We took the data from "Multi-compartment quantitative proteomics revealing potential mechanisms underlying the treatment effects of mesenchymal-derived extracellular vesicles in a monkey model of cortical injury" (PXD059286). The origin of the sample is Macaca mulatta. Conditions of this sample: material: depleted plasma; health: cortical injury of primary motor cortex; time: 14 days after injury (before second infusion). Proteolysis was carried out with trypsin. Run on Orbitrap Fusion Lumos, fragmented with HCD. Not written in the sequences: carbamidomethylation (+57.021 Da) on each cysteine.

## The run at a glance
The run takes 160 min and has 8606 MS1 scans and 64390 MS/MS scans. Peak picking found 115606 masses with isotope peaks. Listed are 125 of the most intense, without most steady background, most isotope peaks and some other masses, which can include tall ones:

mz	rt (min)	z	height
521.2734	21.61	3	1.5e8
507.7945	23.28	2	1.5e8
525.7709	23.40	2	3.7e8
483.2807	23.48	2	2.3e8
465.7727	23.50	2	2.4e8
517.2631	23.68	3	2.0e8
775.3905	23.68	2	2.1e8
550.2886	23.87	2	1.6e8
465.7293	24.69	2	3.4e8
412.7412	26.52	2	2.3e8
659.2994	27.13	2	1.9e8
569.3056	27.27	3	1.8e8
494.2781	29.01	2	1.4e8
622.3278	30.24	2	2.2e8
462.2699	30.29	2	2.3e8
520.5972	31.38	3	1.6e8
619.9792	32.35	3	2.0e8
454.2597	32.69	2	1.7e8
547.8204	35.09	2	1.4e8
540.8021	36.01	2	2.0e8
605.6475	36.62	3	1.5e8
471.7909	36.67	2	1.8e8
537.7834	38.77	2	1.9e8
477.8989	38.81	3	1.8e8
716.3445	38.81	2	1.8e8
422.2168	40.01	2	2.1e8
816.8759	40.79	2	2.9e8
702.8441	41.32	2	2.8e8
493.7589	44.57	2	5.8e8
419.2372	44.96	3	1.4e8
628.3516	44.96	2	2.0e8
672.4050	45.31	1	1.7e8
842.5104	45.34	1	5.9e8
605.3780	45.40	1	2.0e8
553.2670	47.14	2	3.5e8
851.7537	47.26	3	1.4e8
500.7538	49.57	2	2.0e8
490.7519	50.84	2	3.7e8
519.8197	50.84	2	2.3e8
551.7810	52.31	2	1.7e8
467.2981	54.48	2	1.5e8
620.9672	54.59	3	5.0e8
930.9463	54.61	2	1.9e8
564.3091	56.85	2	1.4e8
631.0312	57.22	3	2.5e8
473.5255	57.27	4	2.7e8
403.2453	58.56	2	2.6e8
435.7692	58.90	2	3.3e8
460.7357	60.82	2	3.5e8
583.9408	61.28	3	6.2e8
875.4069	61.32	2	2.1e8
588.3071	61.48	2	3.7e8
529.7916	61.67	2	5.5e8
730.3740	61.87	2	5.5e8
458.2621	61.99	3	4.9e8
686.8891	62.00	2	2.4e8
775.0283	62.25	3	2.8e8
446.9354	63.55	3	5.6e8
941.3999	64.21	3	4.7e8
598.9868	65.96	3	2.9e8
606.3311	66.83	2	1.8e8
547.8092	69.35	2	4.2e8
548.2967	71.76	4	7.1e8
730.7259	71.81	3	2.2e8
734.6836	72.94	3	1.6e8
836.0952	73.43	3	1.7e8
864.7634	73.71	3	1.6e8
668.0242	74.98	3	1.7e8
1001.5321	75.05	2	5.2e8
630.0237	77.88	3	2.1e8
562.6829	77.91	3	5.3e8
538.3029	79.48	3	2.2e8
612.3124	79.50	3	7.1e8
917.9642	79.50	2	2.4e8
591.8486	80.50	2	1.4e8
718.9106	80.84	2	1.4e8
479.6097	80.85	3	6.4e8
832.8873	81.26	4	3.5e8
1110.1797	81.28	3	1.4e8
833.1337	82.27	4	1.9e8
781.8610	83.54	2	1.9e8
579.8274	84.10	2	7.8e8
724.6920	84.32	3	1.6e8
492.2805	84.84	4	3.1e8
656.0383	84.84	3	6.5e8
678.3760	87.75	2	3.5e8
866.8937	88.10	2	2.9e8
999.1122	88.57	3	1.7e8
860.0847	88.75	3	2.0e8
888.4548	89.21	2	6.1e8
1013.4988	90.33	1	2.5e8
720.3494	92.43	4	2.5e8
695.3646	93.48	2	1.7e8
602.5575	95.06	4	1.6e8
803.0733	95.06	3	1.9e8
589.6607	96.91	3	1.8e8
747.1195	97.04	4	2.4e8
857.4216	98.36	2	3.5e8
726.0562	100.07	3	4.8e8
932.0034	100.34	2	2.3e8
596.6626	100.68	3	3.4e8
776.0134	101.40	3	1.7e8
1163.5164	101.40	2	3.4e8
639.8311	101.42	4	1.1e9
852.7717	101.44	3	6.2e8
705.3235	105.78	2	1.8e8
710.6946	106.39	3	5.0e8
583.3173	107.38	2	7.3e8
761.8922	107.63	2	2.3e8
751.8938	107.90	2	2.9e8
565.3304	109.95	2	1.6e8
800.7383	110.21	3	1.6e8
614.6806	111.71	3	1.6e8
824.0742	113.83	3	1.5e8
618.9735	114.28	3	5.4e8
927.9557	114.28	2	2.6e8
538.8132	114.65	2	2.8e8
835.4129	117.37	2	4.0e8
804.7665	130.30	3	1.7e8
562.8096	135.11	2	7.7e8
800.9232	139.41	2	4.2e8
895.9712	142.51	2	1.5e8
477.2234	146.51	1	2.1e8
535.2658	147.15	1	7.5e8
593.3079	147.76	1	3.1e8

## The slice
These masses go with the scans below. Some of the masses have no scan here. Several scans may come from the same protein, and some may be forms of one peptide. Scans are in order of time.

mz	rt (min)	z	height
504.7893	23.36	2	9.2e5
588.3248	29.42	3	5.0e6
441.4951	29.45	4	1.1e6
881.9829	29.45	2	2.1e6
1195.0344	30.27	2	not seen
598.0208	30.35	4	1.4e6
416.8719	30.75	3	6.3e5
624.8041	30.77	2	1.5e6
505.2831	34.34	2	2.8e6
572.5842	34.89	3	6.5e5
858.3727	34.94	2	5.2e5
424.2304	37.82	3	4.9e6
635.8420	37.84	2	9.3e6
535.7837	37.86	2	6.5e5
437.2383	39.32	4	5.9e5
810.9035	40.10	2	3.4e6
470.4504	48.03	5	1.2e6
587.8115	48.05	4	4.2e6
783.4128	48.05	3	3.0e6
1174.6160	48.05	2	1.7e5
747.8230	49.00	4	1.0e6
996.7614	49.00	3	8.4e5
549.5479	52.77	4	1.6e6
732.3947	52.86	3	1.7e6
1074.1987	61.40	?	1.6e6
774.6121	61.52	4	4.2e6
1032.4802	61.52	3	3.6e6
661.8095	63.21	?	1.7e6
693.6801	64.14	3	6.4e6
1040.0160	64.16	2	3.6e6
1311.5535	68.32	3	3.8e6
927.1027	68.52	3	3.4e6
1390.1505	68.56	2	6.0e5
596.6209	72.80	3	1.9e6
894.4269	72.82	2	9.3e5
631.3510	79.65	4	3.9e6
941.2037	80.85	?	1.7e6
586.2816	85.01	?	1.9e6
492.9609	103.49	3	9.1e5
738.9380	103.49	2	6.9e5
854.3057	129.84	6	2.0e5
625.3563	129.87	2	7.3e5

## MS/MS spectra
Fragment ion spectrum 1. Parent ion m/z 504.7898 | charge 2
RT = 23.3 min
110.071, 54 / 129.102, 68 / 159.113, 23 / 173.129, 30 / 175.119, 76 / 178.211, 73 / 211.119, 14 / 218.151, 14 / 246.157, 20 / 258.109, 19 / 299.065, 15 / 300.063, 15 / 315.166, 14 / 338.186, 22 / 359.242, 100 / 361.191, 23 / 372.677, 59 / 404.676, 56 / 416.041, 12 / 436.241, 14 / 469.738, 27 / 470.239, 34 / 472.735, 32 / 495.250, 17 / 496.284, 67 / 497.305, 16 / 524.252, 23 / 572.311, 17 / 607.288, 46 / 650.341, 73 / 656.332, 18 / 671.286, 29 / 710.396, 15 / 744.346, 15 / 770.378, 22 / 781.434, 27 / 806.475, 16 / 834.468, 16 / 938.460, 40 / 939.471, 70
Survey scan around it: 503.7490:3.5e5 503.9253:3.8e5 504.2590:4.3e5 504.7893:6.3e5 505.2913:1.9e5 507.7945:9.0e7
Top candidate: ARAHVDALR
Estimated probability: 0.90
Not ruled out: n/a
Source protein: Apolipoprotein A-I (APOA1, F7FQM7)
Annotation: imm. H = 110.071, y1 = 175.119, b2-17 = 211.119, y3 = 359.242, b7(2+) = 361.191, b4 = 436.241, parent-17(2+) = 496.284, b6 = 650.341, y6 = 710.396, y7 = 781.434, b8 = 834.468

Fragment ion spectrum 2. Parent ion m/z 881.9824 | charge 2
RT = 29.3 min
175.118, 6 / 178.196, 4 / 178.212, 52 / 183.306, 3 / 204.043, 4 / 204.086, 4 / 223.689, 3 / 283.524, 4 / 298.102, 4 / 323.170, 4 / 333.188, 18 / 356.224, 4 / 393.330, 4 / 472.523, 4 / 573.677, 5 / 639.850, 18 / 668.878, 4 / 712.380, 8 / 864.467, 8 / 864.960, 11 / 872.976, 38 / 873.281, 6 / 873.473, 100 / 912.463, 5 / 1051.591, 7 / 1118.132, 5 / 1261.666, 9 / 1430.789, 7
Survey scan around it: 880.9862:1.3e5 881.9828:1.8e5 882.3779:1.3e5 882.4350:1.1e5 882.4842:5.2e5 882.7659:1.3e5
Top candidate: QKVEPLRAELHEGTR
Estimated probability: 0.90
Not ruled out: n/a
Source protein: Apolipoprotein A-I (APOA1, F7FQM7)
Annotation: y1 = 175.118, y3 = 333.188, b3 = 356.224, y11(2+) = 639.850, y6 = 712.380, parent-18(2+) = 872.976, parent-17(2+) = 873.473, y8 = 912.463, b9 = 1051.591, y11-17 = 1261.666, b12 = 1430.789

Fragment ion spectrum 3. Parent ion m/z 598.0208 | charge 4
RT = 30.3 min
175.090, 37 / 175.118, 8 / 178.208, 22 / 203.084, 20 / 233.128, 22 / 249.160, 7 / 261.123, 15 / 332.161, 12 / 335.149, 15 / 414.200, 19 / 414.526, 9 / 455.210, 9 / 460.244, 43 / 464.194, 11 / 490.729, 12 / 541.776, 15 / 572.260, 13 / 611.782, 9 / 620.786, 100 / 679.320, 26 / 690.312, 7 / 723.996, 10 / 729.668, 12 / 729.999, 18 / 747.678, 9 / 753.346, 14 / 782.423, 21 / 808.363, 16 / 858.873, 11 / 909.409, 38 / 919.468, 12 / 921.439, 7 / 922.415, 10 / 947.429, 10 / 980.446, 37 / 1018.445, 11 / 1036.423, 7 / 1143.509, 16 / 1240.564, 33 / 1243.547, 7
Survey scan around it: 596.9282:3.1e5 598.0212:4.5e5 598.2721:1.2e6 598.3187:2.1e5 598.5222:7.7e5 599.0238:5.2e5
Top candidate: MATNQKDCSLPYATESKECR
Estimated probability: 0.99
Not ruled out: n/a
Source protein: Fibulin-1 (FBLN1, F6PLV7)
Annotation: a2 = 175.090, y1 = 175.118, b2 = 203.084, int(PY-28) = 233.128, int(PY) = 261.123, int(PYA) = 332.161, y2 = 335.149, y7(2+) = 455.210, y3 = 464.194, y8(2+) = 490.729, y9(2+) = 572.260, y10-18(2+) = 611.782, y10(2+) = 620.786, y5 = 679.320, y18(3+) = 729.668, y18(3+)+i = 729.999, y19(3+) = 753.346, y6 = 808.363, y7 = 909.409, y15(2+) = 922.415, y8 = 980.446, b9 = 1036.423, y9 = 1143.509, y10 = 1240.564

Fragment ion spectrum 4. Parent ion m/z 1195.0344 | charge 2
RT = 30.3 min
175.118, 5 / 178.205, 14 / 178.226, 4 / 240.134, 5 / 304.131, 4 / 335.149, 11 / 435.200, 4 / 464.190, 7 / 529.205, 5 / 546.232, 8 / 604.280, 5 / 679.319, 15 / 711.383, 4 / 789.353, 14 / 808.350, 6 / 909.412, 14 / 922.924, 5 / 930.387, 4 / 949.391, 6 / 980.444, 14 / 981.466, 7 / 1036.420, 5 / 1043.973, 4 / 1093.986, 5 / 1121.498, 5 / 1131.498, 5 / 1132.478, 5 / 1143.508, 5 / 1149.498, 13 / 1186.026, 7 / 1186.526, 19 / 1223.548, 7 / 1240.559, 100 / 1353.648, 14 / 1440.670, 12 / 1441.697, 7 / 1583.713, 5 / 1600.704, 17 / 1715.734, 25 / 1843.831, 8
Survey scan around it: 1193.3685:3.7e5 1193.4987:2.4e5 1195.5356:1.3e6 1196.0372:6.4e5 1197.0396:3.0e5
The same neutral mass as scan 3, in a different charge state and at about the same time. Recurring here: that scan's y2, y3, y5, y6, y7, y8, y9 and y10.
Top candidate: MATNQKDCSLPYATESKECR
Estimated probability: 0.99
Not ruled out: n/a
Source protein: Fibulin-1 (FBLN1, F6PLV7)
Annotation: y1 = 175.118, b3 = 304.131, y2 = 335.149, y3 = 464.190, b5-17 = 529.205, b5 = 546.232, y5 = 679.319, b7 = 789.353, y6 = 808.350, y7 = 909.412, b8 = 949.391, y8 = 980.444, b9 = 1036.420, y18(2+) = 1093.986, a10 = 1121.498, b10-18 = 1131.498, b10-17 = 1132.478, y9 = 1143.508, b10 = 1149.498, parent-18(2+) = 1186.026, parent-17(2+) = 1186.526, y10-17 = 1223.548, y10 = 1240.559, y11 = 1353.648, y12 = 1440.670, y13 = 1600.704, y14 = 1715.734, y15 = 1843.831

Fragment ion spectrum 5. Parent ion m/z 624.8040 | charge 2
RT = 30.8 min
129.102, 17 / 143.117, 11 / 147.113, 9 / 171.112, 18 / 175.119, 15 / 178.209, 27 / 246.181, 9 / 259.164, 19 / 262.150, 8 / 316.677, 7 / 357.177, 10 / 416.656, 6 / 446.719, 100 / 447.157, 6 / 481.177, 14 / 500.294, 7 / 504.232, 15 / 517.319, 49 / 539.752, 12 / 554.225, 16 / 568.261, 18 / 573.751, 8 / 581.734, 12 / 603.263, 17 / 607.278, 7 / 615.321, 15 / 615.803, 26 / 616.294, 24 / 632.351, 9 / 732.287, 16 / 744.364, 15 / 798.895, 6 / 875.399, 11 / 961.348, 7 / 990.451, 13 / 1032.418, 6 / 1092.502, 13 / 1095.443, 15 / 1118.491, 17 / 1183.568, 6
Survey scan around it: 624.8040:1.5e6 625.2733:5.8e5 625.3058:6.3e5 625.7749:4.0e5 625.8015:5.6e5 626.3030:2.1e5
Top candidate: LGADMEDVRSR
Estimated probability: 0.99
Not ruled out: n/a
Source protein: Apolipoprotein E (APOE, Q28502)
Annotation: a2 = 143.117, b2 = 171.112, y1 = 175.119, y2 = 262.150, y5(2+) = 316.677, b4 = 357.177, y7(2+) = 446.719, int(ADME) = 447.157, y4-17 = 500.294, y8(2+) = 504.232, y4 = 517.319, y9(2+) = 539.752, y10(2+) = 568.261, y5-17 = 615.321, parent-18(2+) = 615.803, parent-17(2+) = 616.294, y5 = 632.351, b7 = 732.287, y6-17 = 744.364, y7-17 = 875.399, y10-17 = 1118.491

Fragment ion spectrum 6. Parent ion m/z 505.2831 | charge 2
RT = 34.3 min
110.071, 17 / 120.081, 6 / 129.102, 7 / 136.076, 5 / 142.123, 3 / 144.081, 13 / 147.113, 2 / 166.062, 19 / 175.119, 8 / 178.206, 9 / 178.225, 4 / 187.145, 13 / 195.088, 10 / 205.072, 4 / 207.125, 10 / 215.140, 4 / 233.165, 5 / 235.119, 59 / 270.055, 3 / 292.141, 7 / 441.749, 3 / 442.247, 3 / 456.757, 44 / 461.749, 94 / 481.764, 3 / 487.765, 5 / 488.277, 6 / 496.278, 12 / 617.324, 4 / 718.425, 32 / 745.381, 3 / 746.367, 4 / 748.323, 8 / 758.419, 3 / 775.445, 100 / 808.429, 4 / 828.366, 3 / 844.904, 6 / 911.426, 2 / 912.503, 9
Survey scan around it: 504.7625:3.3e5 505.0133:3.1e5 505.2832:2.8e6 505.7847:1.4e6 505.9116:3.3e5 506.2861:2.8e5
Top candidate: unknown

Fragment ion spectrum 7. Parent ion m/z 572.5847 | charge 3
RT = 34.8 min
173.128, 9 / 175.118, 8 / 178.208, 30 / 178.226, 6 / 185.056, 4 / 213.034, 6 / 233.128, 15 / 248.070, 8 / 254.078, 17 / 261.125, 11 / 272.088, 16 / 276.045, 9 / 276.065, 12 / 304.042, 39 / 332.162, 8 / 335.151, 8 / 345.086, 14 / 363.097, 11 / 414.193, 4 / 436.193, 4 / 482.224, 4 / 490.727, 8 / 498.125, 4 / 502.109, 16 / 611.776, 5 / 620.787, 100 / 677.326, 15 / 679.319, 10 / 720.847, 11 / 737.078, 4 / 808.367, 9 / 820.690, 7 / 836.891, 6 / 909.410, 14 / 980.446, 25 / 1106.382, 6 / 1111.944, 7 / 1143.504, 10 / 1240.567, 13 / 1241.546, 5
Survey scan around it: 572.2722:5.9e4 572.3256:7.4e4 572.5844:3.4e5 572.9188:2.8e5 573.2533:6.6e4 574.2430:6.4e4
Compared with scan 3, the neutral mass is about 673.32 Da lighter. Shared peaks include that scan's y5, y6, y7, y8, y8(2+), y9, y10 and y10(2+). Moved by the same mass: scan 3's b9 to 363.097 (b3 here).
Top candidate: DCSLPYATESKECR
Estimated probability: 0.99
Not ruled out: n/a
Source protein: Fibulin-1 (FBLN1, F6PLV7)
Annotation: y1 = 175.118, int(PY-28) = 233.128, a2 = 248.070, int(PY) = 261.125, b2 = 276.065, int(PYA) = 332.162, y2 = 335.151, b3-18 = 345.086, b3 = 363.097, y8(2+) = 490.727, y10-18(2+) = 611.776, y10(2+) = 620.787, y11(2+) = 677.326, y5 = 679.319, y12(2+) = 720.847, y6 = 808.367, y7 = 909.410, y8 = 980.446, y9 = 1143.504, y10 = 1240.567

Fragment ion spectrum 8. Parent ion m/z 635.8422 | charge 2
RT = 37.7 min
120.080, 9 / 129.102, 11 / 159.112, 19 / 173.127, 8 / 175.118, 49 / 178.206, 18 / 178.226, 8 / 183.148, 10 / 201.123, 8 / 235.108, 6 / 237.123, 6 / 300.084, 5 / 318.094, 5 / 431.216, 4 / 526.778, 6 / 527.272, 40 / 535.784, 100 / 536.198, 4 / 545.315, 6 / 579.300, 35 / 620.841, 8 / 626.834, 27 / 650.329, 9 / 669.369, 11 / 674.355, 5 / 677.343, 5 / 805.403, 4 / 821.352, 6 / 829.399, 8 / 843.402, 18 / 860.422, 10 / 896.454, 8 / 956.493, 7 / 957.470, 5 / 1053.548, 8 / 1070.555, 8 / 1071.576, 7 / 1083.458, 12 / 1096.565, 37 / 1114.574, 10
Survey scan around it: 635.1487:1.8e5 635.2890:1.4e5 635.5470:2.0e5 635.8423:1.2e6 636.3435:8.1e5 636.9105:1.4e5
Top candidate: LSPLGEEVRDR
Estimated probability: 0.99
Not ruled out: n/a
Source protein: Apolipoprotein A-I (APOA1, F7FQM7)
Annotation: a2 = 173.127, y1 = 175.118, b2 = 201.123, y9-18(2+) = 526.778, y9-17(2+) = 527.272, y9(2+) = 535.784, y4 = 545.315, y10(2+) = 579.300, parent-18(2+) = 626.834, y5 = 674.355, y7-17 = 843.402, y7 = 860.422, y9 = 1070.555, b10 = 1096.565

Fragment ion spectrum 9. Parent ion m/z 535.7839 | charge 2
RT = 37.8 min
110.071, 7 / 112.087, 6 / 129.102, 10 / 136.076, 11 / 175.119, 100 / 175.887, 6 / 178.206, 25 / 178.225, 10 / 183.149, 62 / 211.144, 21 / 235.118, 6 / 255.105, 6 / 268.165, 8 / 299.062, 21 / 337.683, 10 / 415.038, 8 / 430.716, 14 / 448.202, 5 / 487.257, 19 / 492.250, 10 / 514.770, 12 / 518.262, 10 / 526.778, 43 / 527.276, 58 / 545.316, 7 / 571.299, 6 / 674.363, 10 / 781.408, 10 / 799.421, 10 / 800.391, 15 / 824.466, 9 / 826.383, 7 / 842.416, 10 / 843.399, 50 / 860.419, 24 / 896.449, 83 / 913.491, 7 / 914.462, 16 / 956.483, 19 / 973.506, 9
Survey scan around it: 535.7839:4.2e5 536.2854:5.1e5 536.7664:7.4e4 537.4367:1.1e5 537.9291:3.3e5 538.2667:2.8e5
Relative to scan 8, this peptide measures about 200.12 Da lighter. The two peak together, so the shorter may have broken off the longer in the ion source. Shared peaks include scan 8's y1, y4, y5 and y7. Moved by the same mass: scan 8's b10 to 896.449 (b8 here).
Top candidate: PLGEEVRDR
Estimated probability: 0.99
Not ruled out: n/a
Source protein: Apolipoprotein A-I (APOA1, F7FQM7)
Annotation: imm. R-17 = 112.087, y1 = 175.119, a2 = 183.149, b2 = 211.144, b3 = 268.165, y5(2+) = 337.683, y7(2+) = 430.716, y8(2+) = 487.257, parent-18(2+) = 526.778, y4 = 545.316, y5 = 674.363, y7-18 = 842.416, y7-17 = 843.399, y7 = 860.419, b8 = 896.449, y8-17 = 956.483, y8 = 973.506

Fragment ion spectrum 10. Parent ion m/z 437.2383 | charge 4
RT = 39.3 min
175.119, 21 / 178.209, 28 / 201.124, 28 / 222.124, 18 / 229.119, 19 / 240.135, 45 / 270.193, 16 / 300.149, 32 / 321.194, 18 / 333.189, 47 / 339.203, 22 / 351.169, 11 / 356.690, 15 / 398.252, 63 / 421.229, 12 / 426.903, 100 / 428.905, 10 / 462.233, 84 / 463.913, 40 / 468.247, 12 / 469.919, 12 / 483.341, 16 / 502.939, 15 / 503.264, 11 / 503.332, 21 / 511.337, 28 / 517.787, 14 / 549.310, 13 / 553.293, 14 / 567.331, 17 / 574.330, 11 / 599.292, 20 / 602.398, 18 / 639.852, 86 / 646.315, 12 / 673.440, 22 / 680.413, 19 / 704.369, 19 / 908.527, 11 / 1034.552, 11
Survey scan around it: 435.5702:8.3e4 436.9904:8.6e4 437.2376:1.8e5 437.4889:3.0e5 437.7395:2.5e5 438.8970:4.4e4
Against scan 2, this peptide measures about 17.03 Da lighter. The peaks in common include that scan's y1, y3 and y11(2+). Shifted by that mass: that scan's b3 to 339.203, b9 to 1034.552.
Top candidate: (-17.03)-QKVEPLRAELHEGTR
Estimated probability: 0.99
Not ruled out: n/a
Source protein: Apolipoprotein A-I (APOA1, F7FQM7)
Annotation: y1 = 175.119, int(VE-28) = 201.124, b2-18 = 222.124, int(VE) = 229.119, b2 = 240.135, y5(2+) = 300.149, b3-18 = 321.194, y3 = 333.189, b3 = 339.203, y6(2+) = 356.690, y11(3+) = 426.903, b11(3+) = 428.905, y4 = 462.233, b4 = 468.247, y12(3+) = 469.919, y13(3+) = 502.939, b9(2+) = 517.787, int(PLRAE) = 567.331, b10(2+) = 574.330, y5 = 599.292, y11(2+) = 639.852, int(PLRAEL) = 680.413, y12(2+) = 704.369, b9 = 1034.552
Likely interfering peptide: RIQIEDGSGDAVLSRK/4 at m/z 436.74, with b2 = 270.193, b3 = 398.252, y4 = 503.332, b4 = 511.337, y5 = 602.398, y6 = 673.440

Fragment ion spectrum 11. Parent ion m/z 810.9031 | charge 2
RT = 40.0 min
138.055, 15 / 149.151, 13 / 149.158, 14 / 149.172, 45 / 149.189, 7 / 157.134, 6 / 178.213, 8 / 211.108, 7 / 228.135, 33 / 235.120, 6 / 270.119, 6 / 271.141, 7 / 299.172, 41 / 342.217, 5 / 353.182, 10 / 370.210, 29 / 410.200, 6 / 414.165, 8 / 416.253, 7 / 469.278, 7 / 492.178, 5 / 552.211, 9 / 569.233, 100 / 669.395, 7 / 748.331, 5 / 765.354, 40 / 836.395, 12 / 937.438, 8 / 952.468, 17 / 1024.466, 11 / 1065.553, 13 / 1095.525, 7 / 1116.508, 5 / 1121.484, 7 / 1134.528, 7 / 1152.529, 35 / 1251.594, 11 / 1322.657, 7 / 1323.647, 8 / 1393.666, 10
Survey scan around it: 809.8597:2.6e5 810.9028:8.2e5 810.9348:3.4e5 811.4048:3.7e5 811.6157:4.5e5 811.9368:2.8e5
Top candidate: VQAAVGASTAPVPSDNH
Estimated probability: 0.99
Not ruled out: n/a
Source protein: Apolipoprotein E (APOE, Q28502)
Annotation: b2-17 = 211.108, b2 = 228.135, y2 = 270.119, int(QAA) = 271.141, b3 = 299.172, a4 = 342.217, b4-17 = 353.182, b4 = 370.210, int(PSDN) = 414.165, b5 = 469.278, y5-17 = 552.211, y5 = 569.233, y7-17 = 748.331, y7 = 765.354, y8 = 836.395, y9 = 937.438, y10 = 1024.466, y12-18 = 1134.528, y12 = 1152.529, y13 = 1251.594, y15 = 1393.666

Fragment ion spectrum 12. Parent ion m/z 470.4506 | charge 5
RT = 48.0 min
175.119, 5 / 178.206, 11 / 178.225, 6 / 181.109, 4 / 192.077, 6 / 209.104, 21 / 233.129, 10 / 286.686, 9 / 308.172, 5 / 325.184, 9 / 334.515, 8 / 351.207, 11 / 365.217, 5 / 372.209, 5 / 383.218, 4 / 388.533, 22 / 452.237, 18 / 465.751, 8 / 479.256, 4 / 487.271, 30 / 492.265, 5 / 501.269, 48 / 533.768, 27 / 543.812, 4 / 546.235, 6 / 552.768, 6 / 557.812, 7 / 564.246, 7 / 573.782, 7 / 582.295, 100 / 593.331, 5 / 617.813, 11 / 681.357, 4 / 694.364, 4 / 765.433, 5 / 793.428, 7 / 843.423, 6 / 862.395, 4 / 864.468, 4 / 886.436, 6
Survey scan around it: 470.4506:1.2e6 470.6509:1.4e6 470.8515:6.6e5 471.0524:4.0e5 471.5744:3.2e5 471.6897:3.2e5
Top candidate: AHVDALRTHLAPYSDELRQR
Estimated probability: 0.99
Not ruled out: n/a
Source protein: Apolipoprotein A-I (APOA1, F7FQM7)
Annotation: y1 = 175.119, a2 = 181.109, b2 = 209.104, y4(2+) = 286.686, b3 = 308.172, b9(3+) = 334.515, y5(2+) = 351.207, b10(3+) = 372.209, y9(3+) = 388.533, y7(2+) = 452.237, b9-18(2+) = 492.265, b9(2+) = 501.269, y8(2+) = 533.768, b10(2+) = 557.812, y9-17(2+) = 573.782, y9(2+) = 582.295, b11(2+) = 593.331, y10(2+) = 617.813, b8 = 864.468, y7-17 = 886.436

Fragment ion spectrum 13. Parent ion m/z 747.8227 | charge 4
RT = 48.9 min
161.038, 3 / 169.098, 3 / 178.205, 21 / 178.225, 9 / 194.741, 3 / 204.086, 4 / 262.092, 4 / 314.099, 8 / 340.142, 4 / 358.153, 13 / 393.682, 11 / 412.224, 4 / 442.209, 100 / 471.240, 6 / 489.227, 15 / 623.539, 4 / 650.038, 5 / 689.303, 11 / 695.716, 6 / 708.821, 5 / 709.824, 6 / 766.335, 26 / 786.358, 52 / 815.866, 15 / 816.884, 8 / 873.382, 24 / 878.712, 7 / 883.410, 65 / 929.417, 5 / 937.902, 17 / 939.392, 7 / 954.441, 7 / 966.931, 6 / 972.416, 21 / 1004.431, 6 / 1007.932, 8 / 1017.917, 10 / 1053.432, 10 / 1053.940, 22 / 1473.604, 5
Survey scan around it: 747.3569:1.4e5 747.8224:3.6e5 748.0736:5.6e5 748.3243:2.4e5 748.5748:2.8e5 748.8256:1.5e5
Top candidate: GYHLNEEGTRCVDVDECAPPAEPCGR
Estimated probability: 0.90
Not ruled out: n/a
Source protein: Fibulin-1 (FBLN1, F6PLV7)
Annotation: int(AP) = 169.098, b3-18 = 340.142, b3 = 358.153, y7(2+) = 393.682, y8(2+) = 442.209, b4 = 471.240, y4 = 489.227, y6 = 689.303, b12(2+) = 708.821, b13(2+) = 766.335, y7 = 786.358, b14(2+) = 815.866, b15(2+) = 873.382, y8 = 883.410, b16(2+) = 937.902, y9 = 954.441, b17(2+) = 1017.917, b18(2+) = 1053.432, b18(2+)+i = 1053.940

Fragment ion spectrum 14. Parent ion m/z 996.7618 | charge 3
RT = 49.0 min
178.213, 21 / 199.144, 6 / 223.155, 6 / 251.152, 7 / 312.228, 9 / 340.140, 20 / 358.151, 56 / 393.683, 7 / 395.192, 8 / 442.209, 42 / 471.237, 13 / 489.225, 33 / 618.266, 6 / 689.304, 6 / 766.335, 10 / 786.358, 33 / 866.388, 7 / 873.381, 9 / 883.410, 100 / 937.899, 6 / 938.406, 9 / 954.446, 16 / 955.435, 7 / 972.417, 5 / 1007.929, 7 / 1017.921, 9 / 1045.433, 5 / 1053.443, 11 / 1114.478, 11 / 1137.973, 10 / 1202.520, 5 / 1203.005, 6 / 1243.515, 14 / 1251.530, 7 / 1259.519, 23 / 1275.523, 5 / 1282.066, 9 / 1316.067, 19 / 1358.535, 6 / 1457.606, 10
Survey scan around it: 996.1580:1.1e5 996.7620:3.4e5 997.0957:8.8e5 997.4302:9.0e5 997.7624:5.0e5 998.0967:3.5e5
Same neutral mass as scan 13, at another charge and at about the same time. Recurring here: that scan's b18(2+), y4, y6, y7, y7(2+), y8, y8(2+) and y9.
Top candidate: GYHLNEEGTRCVDVDECAPPAEPCGR
Estimated probability: 0.99
Not ruled out: n/a
Source protein: Fibulin-1 (FBLN1, F6PLV7)
Annotation: int(HL-28) = 223.155, int(HL) = 251.152, b3-18 = 340.140, b3 = 358.151, y7(2+) = 393.683, int(PPAE) = 395.192, y8(2+) = 442.209, b4 = 471.237, y4 = 489.225, y5 = 618.266, y6 = 689.304, b13(2+) = 766.335, y7 = 786.358, y8-17 = 866.388, b15(2+) = 873.381, y8 = 883.410, b16(2+) = 937.899, b16(2+)+i = 938.406, y9 = 954.446, b17(2+) = 1017.921, b18(2+) = 1053.443, y10 = 1114.478, y20(2+) = 1137.973, y11 = 1243.515, y22(2+) = 1259.519, y23(2+) = 1316.067, y12 = 1358.535, y13 = 1457.606

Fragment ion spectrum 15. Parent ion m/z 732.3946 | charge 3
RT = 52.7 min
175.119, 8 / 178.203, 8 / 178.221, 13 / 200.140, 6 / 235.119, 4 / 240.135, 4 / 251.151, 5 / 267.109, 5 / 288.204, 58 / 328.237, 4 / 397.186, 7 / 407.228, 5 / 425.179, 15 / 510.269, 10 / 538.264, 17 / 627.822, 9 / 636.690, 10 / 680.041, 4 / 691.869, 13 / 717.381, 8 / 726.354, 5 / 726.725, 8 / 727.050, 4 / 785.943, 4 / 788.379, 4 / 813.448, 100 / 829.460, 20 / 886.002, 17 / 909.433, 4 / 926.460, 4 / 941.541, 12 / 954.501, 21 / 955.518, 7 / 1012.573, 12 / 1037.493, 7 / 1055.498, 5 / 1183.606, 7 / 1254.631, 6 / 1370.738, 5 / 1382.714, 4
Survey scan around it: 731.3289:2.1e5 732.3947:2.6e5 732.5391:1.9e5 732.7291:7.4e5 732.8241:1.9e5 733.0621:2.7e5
Top candidate: ASEHLSTLSEKAKPALEDLR
Estimated probability: 0.99
Not ruled out: n/a
Source protein: Apolipoprotein A-I (APOA1, F7FQM7)
Annotation: y1 = 175.119, int(KA) = 200.140, int(HL) = 251.151, int(EH) = 267.109, y2 = 288.204, int(KAK) = 328.237, a4 = 397.186, y7(2+) = 407.228, b4 = 425.179, a5 = 510.269, b5 = 538.264, b12(2+) = 627.822, y17(3+) = 636.690, b13(2+) = 691.869, parent-17(3+) = 726.725, y14(2+) = 785.943, y7 = 813.448, y15(2+) = 829.460, y16(2+) = 886.002, b9 = 926.460, y8 = 941.541, b18(2+) = 954.501, y9 = 1012.573, b10-18 = 1037.493, b10 = 1055.498, b11 = 1183.606, b12 = 1254.631, b13 = 1382.714

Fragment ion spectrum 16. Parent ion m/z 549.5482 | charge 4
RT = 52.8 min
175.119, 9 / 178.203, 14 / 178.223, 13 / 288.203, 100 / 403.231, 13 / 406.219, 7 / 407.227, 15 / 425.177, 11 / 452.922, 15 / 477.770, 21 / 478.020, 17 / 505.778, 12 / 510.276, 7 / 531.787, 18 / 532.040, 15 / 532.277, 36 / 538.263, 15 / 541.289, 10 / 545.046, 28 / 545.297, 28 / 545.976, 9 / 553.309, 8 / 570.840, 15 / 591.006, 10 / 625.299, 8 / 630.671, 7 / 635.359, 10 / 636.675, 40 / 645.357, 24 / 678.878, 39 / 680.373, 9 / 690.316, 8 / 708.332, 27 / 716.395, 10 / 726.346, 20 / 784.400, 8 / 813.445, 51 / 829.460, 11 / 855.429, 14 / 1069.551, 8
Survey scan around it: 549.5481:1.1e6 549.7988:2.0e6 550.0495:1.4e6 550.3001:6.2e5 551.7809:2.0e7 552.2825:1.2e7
Same neutral mass as scan 15, at another charge and at about the same time. The peaks in common include scan 15's b4, b5, y1, y2, y7, y7(2+) and y15(2+).
Top candidate: ASEHLSTLSEKAKPALEDLR
Estimated probability: 0.99
Not ruled out: n/a
Source protein: Apolipoprotein A-I (APOA1, F7FQM7)
Annotation: y1 = 175.119, y2 = 288.203, y3 = 403.231, y7(2+) = 407.227, b4 = 425.177, y12(3+) = 452.922, y17(4+) = 477.770, y17(4+)+i = 478.020, y19(4+) = 531.787, y19(4+)+i = 532.040, y4 = 532.277, b5 = 538.263, parent-18(4+) = 545.046, parent-17(4+) = 545.297, y15(3+) = 553.309, y10(2+) = 570.840, y16(3+) = 591.006, b6 = 625.299, y11(2+) = 635.359, y5 = 645.357, y12(2+) = 678.878, b7-18 = 708.332, y6 = 716.395, b7 = 726.346, y7 = 813.445, y15(2+) = 829.460

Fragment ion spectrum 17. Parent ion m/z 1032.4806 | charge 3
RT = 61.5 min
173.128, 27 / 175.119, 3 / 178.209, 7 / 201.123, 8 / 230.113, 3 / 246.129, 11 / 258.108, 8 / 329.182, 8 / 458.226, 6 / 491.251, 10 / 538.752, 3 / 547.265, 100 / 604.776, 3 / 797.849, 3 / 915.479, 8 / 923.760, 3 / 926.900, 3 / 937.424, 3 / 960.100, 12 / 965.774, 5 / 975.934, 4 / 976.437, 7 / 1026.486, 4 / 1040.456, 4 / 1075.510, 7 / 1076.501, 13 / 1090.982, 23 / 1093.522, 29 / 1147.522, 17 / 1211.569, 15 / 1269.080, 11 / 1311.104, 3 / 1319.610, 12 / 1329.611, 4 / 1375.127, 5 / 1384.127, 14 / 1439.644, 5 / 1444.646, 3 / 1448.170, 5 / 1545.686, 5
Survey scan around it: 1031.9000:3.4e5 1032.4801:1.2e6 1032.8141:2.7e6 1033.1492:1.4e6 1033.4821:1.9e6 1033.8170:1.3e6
Top candidate: SLQETDKITEVQEEQEDPYLNDRCR
Estimated probability: 0.99
Not ruled out: n/a
Source protein: Fibulin-1 (FBLN1, F6PLV7)
Annotation: a2 = 173.128, y1 = 175.119, b2 = 201.123, int(QE-28) = 230.113, y3(2+) = 246.129, int(QE) = 258.108, b3 = 329.182, b4 = 458.226, y3 = 491.251, y8-17(2+) = 538.752, y8(2+) = 547.265, y9(2+) = 604.776, y12(2+) = 797.849, b8 = 915.479, y23(3+) = 965.774, y15(2+) = 975.934, y15(2+)+i = 976.437, y16(2+) = 1040.456, y8-18 = 1075.510, y8-17 = 1076.501, y17(2+) = 1090.982, y8 = 1093.522, y18(2+) = 1147.522, y19(2+) = 1211.569, y20(2+) = 1269.080, y21-17(2+) = 1311.104, y21(2+) = 1319.610, y22-18(2+) = 1375.127, y22(2+) = 1384.127, y23-17(2+) = 1439.644, y23(2+) = 1448.170

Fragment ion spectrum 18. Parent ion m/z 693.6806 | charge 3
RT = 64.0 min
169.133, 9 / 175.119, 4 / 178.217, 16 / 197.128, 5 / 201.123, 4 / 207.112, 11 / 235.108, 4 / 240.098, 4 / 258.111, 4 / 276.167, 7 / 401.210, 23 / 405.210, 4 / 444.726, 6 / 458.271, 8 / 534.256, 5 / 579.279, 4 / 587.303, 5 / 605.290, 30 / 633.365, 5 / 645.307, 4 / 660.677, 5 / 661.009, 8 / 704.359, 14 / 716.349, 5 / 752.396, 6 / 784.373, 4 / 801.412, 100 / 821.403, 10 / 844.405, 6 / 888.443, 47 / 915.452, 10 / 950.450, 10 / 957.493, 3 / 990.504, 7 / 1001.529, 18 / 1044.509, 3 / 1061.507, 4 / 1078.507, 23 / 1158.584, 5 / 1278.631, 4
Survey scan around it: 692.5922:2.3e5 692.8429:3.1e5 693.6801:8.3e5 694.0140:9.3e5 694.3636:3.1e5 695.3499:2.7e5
Top candidate: AYKSELEEQLSPVAEETR
Estimated probability: 0.99
Not ruled out: n/a
Source protein: Apolipoprotein E (APOE, Q28502)
Annotation: int(PV-28) = 169.133, y1 = 175.119, int(PV) = 197.128, int(LS) = 201.123, a2 = 207.112, b2 = 235.108, int(EQ-18) = 240.098, int(EQ) = 258.111, y2 = 276.167, y7(2+) = 401.210, y3 = 405.210, y8(2+) = 444.726, y4 = 534.256, b5 = 579.279, y5 = 605.290, y6 = 704.359, y7 = 801.412, b7 = 821.403, y8 = 888.443, b8 = 950.450, y9 = 1001.529, b9 = 1078.507, b11 = 1278.631

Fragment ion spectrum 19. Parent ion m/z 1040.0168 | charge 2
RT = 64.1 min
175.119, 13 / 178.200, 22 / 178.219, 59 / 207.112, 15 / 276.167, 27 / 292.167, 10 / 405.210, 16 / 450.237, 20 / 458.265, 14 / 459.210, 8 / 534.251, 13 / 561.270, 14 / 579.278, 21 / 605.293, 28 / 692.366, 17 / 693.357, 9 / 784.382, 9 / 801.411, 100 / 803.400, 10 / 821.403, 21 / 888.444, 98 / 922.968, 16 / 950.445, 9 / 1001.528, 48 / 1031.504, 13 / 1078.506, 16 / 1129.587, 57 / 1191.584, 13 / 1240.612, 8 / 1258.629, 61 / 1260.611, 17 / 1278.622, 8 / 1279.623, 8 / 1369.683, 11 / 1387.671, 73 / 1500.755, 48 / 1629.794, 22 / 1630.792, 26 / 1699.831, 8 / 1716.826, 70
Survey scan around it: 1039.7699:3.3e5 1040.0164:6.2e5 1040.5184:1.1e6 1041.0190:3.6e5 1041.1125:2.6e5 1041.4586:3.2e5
The same neutral mass as scan 18, at another charge and at about the same time. Recurring here: that scan's y1, y2, y3, y4, y5, y7, y8 and y9.
Top candidate: AYKSELEEQLSPVAEETR
Estimated probability: 0.99
Not ruled out: n/a
Source protein: Apolipoprotein E (APOE, Q28502)
Annotation: y1 = 175.119, a2 = 207.112, y2 = 276.167, int(YK) = 292.167, y3 = 405.210, b4 = 450.237, int(KSEL) = 458.265, int(SELE) = 459.210, y4 = 534.251, b5-18 = 561.270, b5 = 579.278, y5 = 605.293, b6 = 692.366, y7-17 = 784.382, y7 = 801.411, b7-18 = 803.400, b7 = 821.403, y8 = 888.444, y16(2+) = 922.968, b8 = 950.445, y9 = 1001.528, parent-17(2+) = 1031.504, b9 = 1078.506, y10 = 1129.587, b10 = 1191.584, y11-18 = 1240.612, y11 = 1258.629, b11-18 = 1260.611, b11 = 1278.622, b11+i = 1279.623, y12 = 1387.671, y13 = 1500.755, y14 = 1629.794, y14+i = 1630.792, y15 = 1716.826

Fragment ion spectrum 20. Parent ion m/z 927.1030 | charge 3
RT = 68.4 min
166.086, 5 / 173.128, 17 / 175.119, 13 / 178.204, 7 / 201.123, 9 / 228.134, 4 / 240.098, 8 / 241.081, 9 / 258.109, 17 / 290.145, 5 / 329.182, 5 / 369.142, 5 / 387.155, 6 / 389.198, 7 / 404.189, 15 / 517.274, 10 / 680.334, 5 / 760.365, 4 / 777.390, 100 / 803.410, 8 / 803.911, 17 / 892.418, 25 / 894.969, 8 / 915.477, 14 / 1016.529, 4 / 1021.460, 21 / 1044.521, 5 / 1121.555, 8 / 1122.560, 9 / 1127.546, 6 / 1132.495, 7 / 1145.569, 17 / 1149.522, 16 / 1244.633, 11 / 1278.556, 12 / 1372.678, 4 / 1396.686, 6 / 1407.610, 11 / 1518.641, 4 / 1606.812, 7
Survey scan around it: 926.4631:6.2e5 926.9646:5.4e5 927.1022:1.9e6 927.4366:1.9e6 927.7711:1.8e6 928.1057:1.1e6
Relative to scan 17, this peptide measures about 316.13 Da lighter. The peaks in common include that scan's b2, b3, b8 and y1. Moved by the same mass, divided by the ion's charge: that scan's y8 to 777.390 (y6 here), y8(2+) to 389.198 (y6(2+) here).
Top candidate: SLQETDKITEVQEEQEDPYLNDR
Estimated probability: 0.99
Not ruled out: n/a
Source protein: Fibulin-1 (FBLN1, F6PLV7)
Annotation: a2 = 173.128, y1 = 175.119, b2 = 201.123, int(VQ) = 228.134, int(QE-18) = 240.098, int(QE) = 258.109, y2 = 290.145, b3 = 329.182, y6(2+) = 389.198, y3 = 404.189, y4 = 517.274, y5 = 680.334, y6-17 = 760.365, y6 = 777.390, y7 = 892.418, b8 = 915.477, b9 = 1016.529, y8 = 1021.460, b10-18 = 1127.546, y9-17 = 1132.495, b10 = 1145.569, y9 = 1149.522, b11 = 1244.633, y10 = 1278.556, y11 = 1407.610, y12-17 = 1518.641

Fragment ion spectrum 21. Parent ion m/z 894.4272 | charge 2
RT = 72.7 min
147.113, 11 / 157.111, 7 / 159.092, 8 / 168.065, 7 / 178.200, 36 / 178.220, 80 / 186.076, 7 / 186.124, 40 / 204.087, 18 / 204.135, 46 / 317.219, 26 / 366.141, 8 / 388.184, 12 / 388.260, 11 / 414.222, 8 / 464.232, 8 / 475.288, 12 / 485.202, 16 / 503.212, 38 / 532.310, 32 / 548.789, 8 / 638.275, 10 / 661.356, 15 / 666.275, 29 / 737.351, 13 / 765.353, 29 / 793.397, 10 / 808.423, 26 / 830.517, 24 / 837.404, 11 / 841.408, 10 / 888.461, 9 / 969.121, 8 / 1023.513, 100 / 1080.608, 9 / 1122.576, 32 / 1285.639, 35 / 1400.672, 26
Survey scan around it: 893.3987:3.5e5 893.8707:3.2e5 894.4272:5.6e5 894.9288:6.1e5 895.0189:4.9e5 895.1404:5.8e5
Top candidate: DSGKDYVSQFEGSALGK
Estimated probability: 0.99
Not ruled out: n/a
Source protein: Apolipoprotein A-I (APOA1, F7FQM7)
Annotation: y1 = 147.113, y2-18 = 186.124, y2 = 204.135, y3 = 317.219, b4 = 388.184, y4 = 388.260, y5 = 475.288, b5-18 = 485.202, b5 = 503.212, y6 = 532.310, y7 = 661.356, b6 = 666.275, y15(2+) = 793.397, y8 = 808.423, y10 = 1023.513, y11 = 1122.576, y12 = 1285.639, y13 = 1400.672

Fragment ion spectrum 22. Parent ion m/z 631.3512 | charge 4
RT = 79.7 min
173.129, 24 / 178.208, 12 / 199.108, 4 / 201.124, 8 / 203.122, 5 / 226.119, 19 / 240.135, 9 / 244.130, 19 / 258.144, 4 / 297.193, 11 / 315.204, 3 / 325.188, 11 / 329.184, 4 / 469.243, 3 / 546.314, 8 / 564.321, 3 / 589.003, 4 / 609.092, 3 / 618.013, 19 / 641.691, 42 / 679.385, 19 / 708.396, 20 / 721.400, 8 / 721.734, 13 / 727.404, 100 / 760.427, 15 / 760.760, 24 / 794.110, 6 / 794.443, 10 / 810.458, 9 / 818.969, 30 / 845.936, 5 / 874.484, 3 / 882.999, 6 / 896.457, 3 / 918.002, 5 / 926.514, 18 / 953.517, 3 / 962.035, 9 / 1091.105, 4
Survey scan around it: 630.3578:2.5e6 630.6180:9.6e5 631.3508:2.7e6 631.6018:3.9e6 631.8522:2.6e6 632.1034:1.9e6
Top candidate: AATVGSLASQPLQERAQALGERLR
Estimated probability: 0.90
Not ruled out: n/a
Source protein: a variant or close relative of Apolipoprotein E (APOE, Q28502)
Annotation: int(TV-28) = 173.129, int(TV) = 201.124, b3-18 = 226.119, int(TVG-18) = 240.135, b3 = 244.130, int(TVG) = 258.144, b4-18 = 325.188, int(ATVG) = 329.184, b6-18 = 469.243, y14(3+) = 546.314, y15(3+) = 589.003, y16(3+) = 618.013, y17(3+) = 641.691, y18(3+) = 679.385, y19(3+) = 708.396, y20(3+) = 727.404, y21(3+) = 760.427, y21(3+)+i = 760.760, y22(3+) = 794.110, y22(3+)+i = 794.443, y14-17(2+) = 810.458, y14(2+) = 818.969, y15-17(2+) = 874.484, y15(2+) = 882.999, y16-17(2+) = 918.002, y16(2+) = 926.514, y17-17(2+) = 953.517, y17(2+) = 962.035

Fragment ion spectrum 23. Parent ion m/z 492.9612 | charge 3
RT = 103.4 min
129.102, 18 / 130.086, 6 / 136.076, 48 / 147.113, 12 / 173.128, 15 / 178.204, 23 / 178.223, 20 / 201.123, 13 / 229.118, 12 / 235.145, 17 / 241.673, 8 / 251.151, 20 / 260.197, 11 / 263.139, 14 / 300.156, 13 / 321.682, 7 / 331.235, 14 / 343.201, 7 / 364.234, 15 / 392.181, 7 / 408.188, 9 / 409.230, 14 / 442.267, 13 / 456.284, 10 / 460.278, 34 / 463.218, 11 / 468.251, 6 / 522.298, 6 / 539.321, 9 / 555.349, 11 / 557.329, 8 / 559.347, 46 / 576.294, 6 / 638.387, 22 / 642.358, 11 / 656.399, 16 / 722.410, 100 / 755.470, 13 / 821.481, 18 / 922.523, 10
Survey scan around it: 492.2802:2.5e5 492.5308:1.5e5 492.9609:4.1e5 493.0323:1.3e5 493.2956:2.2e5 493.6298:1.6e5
Top candidate: VKDLVTVYVEALK
Estimated probability: 0.99
Not ruled out: n/a
Source protein: Apolipoprotein A-I (APOA1, F7FQM7)
Annotation: y1-18 = 129.102, y1-17 = 130.086, imm. Y = 136.076, y1 = 147.113, int(VT-28) = 173.128, int(VT) = 201.123, int(DL) = 229.118, int(VY-28) = 235.145, y2 = 260.197, int(VY) = 263.139, int(VEA) = 300.156, y3 = 331.235, b3 = 343.201, int(YVE) = 392.181, y4-18 = 442.267, b4 = 456.284, y4 = 460.278, int(YVEA) = 463.218, b5 = 555.349, y5 = 559.347, b6-18 = 638.387, b6 = 656.399, y6 = 722.410, b7 = 755.470, y7 = 821.481, y8 = 922.523

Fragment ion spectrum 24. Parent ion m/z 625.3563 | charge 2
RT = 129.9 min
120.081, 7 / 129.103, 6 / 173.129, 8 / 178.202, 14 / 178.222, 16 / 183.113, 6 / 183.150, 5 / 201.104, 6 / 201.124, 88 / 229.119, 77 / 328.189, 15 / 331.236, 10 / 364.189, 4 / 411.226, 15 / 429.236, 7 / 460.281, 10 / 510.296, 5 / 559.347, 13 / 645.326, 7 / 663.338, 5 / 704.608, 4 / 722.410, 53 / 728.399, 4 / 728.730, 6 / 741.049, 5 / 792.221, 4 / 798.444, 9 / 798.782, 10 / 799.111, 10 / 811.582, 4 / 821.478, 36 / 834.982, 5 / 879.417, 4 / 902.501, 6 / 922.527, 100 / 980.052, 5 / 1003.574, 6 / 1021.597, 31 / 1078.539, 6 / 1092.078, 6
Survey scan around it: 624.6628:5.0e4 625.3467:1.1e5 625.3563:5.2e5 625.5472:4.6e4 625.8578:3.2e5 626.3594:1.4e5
Compared with scan 23, this peptide measures about 227.16 Da lighter. Recurring here: scan 23's y3, y4, y5, y6, y7 and y8. Shifted by that mass: that scan's b4 to 229.119 (b2 here), b5 to 328.189 (b3 here), b6 to 429.236 (b4 here).
Top candidate: DLVTVYVEALK
Estimated probability: 0.99
Not ruled out: n/a
Source protein: Apolipoprotein A-I (APOA1, F7FQM7)
Annotation: y1-18 = 129.103, a2 = 201.124, b2 = 229.119, b3 = 328.189, y3 = 331.236, int(TVY) = 364.189, b4-18 = 411.226, b4 = 429.236, y4 = 460.281, b5-18 = 510.296, y5 = 559.347, y6 = 722.410, y7 = 821.478, y8 = 922.527, y9 = 1021.597

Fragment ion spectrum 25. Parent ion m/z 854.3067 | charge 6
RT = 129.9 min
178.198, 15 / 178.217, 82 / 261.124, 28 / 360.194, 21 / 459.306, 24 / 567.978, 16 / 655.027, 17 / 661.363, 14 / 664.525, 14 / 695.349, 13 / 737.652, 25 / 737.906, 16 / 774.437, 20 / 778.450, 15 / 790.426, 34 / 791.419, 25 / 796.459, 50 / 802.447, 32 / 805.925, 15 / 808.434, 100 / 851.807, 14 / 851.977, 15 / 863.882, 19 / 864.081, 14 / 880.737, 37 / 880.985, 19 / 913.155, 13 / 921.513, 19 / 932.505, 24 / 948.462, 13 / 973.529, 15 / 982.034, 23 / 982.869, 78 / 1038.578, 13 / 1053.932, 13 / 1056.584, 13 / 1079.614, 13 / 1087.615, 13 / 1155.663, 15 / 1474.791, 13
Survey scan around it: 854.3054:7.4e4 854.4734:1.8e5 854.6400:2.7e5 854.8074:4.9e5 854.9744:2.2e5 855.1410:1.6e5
Top candidate: no peptide assigned

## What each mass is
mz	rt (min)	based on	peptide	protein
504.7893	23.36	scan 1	ARAHVDALR	APOA1
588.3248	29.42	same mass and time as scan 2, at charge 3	QKVEPLRAELHEGTR	APOA1
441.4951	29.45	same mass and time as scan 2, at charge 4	QKVEPLRAELHEGTR	APOA1
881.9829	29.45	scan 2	QKVEPLRAELHEGTR	APOA1
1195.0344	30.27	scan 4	MATNQKDCSLPYATESKECR	FBLN1
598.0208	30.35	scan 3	MATNQKDCSLPYATESKECR	FBLN1
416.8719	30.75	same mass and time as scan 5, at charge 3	LGADMEDVRSR	APOE
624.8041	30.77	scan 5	LGADMEDVRSR	APOE
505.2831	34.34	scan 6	unassigned	-
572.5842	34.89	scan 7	DCSLPYATESKECR	FBLN1
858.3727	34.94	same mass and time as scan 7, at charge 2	DCSLPYATESKECR	FBLN1
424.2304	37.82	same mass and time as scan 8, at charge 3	LSPLGEEVRDR	APOA1
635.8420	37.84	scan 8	LSPLGEEVRDR	APOA1
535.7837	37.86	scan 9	PLGEEVRDR	APOA1
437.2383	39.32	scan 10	(-17.03)-QKVEPLRAELHEGTR	APOA1
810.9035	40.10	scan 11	VQAAVGASTAPVPSDNH	APOE
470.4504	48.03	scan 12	AHVDALRTHLAPYSDELRQR	APOA1
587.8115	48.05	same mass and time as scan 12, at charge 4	AHVDALRTHLAPYSDELRQR	APOA1
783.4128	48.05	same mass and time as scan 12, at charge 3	AHVDALRTHLAPYSDELRQR	APOA1
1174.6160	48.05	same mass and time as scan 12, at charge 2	AHVDALRTHLAPYSDELRQR	APOA1
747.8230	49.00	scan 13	GYHLNEEGTRCVDVDECAPPAEPCGR	FBLN1
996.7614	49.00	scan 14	GYHLNEEGTRCVDVDECAPPAEPCGR	FBLN1
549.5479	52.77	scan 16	ASEHLSTLSEKAKPALEDLR	APOA1
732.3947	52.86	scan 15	ASEHLSTLSEKAKPALEDLR	APOA1
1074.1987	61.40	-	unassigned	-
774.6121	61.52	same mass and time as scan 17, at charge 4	SLQETDKITEVQEEQEDPYLNDRCR	FBLN1
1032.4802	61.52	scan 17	SLQETDKITEVQEEQEDPYLNDRCR	FBLN1
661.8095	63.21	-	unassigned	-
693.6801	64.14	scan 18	AYKSELEEQLSPVAEETR	APOE
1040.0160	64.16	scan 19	AYKSELEEQLSPVAEETR	APOE
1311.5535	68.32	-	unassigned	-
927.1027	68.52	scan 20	SLQETDKITEVQEEQEDPYLNDR	FBLN1
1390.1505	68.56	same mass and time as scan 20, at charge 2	SLQETDKITEVQEEQEDPYLNDR	FBLN1
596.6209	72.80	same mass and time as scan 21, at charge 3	DSGKDYVSQFEGSALGK	APOA1
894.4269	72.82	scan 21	DSGKDYVSQFEGSALGK	APOA1
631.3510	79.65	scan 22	AATVGSLASQPLQERAQALGERLR	a variant or close relative of APOE
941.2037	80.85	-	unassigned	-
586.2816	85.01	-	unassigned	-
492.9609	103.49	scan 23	VKDLVTVYVEALK	APOA1
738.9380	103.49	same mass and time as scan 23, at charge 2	VKDLVTVYVEALK	APOA1
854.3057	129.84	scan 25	unassigned	-
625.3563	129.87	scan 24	DLVTVYVEALK	APOA1

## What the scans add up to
- Scans 1, 2, 8, 9, 10, 12, 15, 16, 21, 23 and 24: 9 peptides of Apolipoprotein A-I (APOA1, F7FQM7). These scans cover residues 35-64, 141-155, 165-197 and 220-239 of its 267 residues.
- Scans 3, 4, 7, 13, 14, 17 and 20: 5 peptides of Fibulin-1 (FBLN1, F6PLV7). These scans cover residues 43-62, 157-181 and 344-369 of its 703 residues.
- Scans 5, 11, 18, 19 and 22: 4 peptides of Apolipoprotein E (APOE, Q28502) or of its close relatives.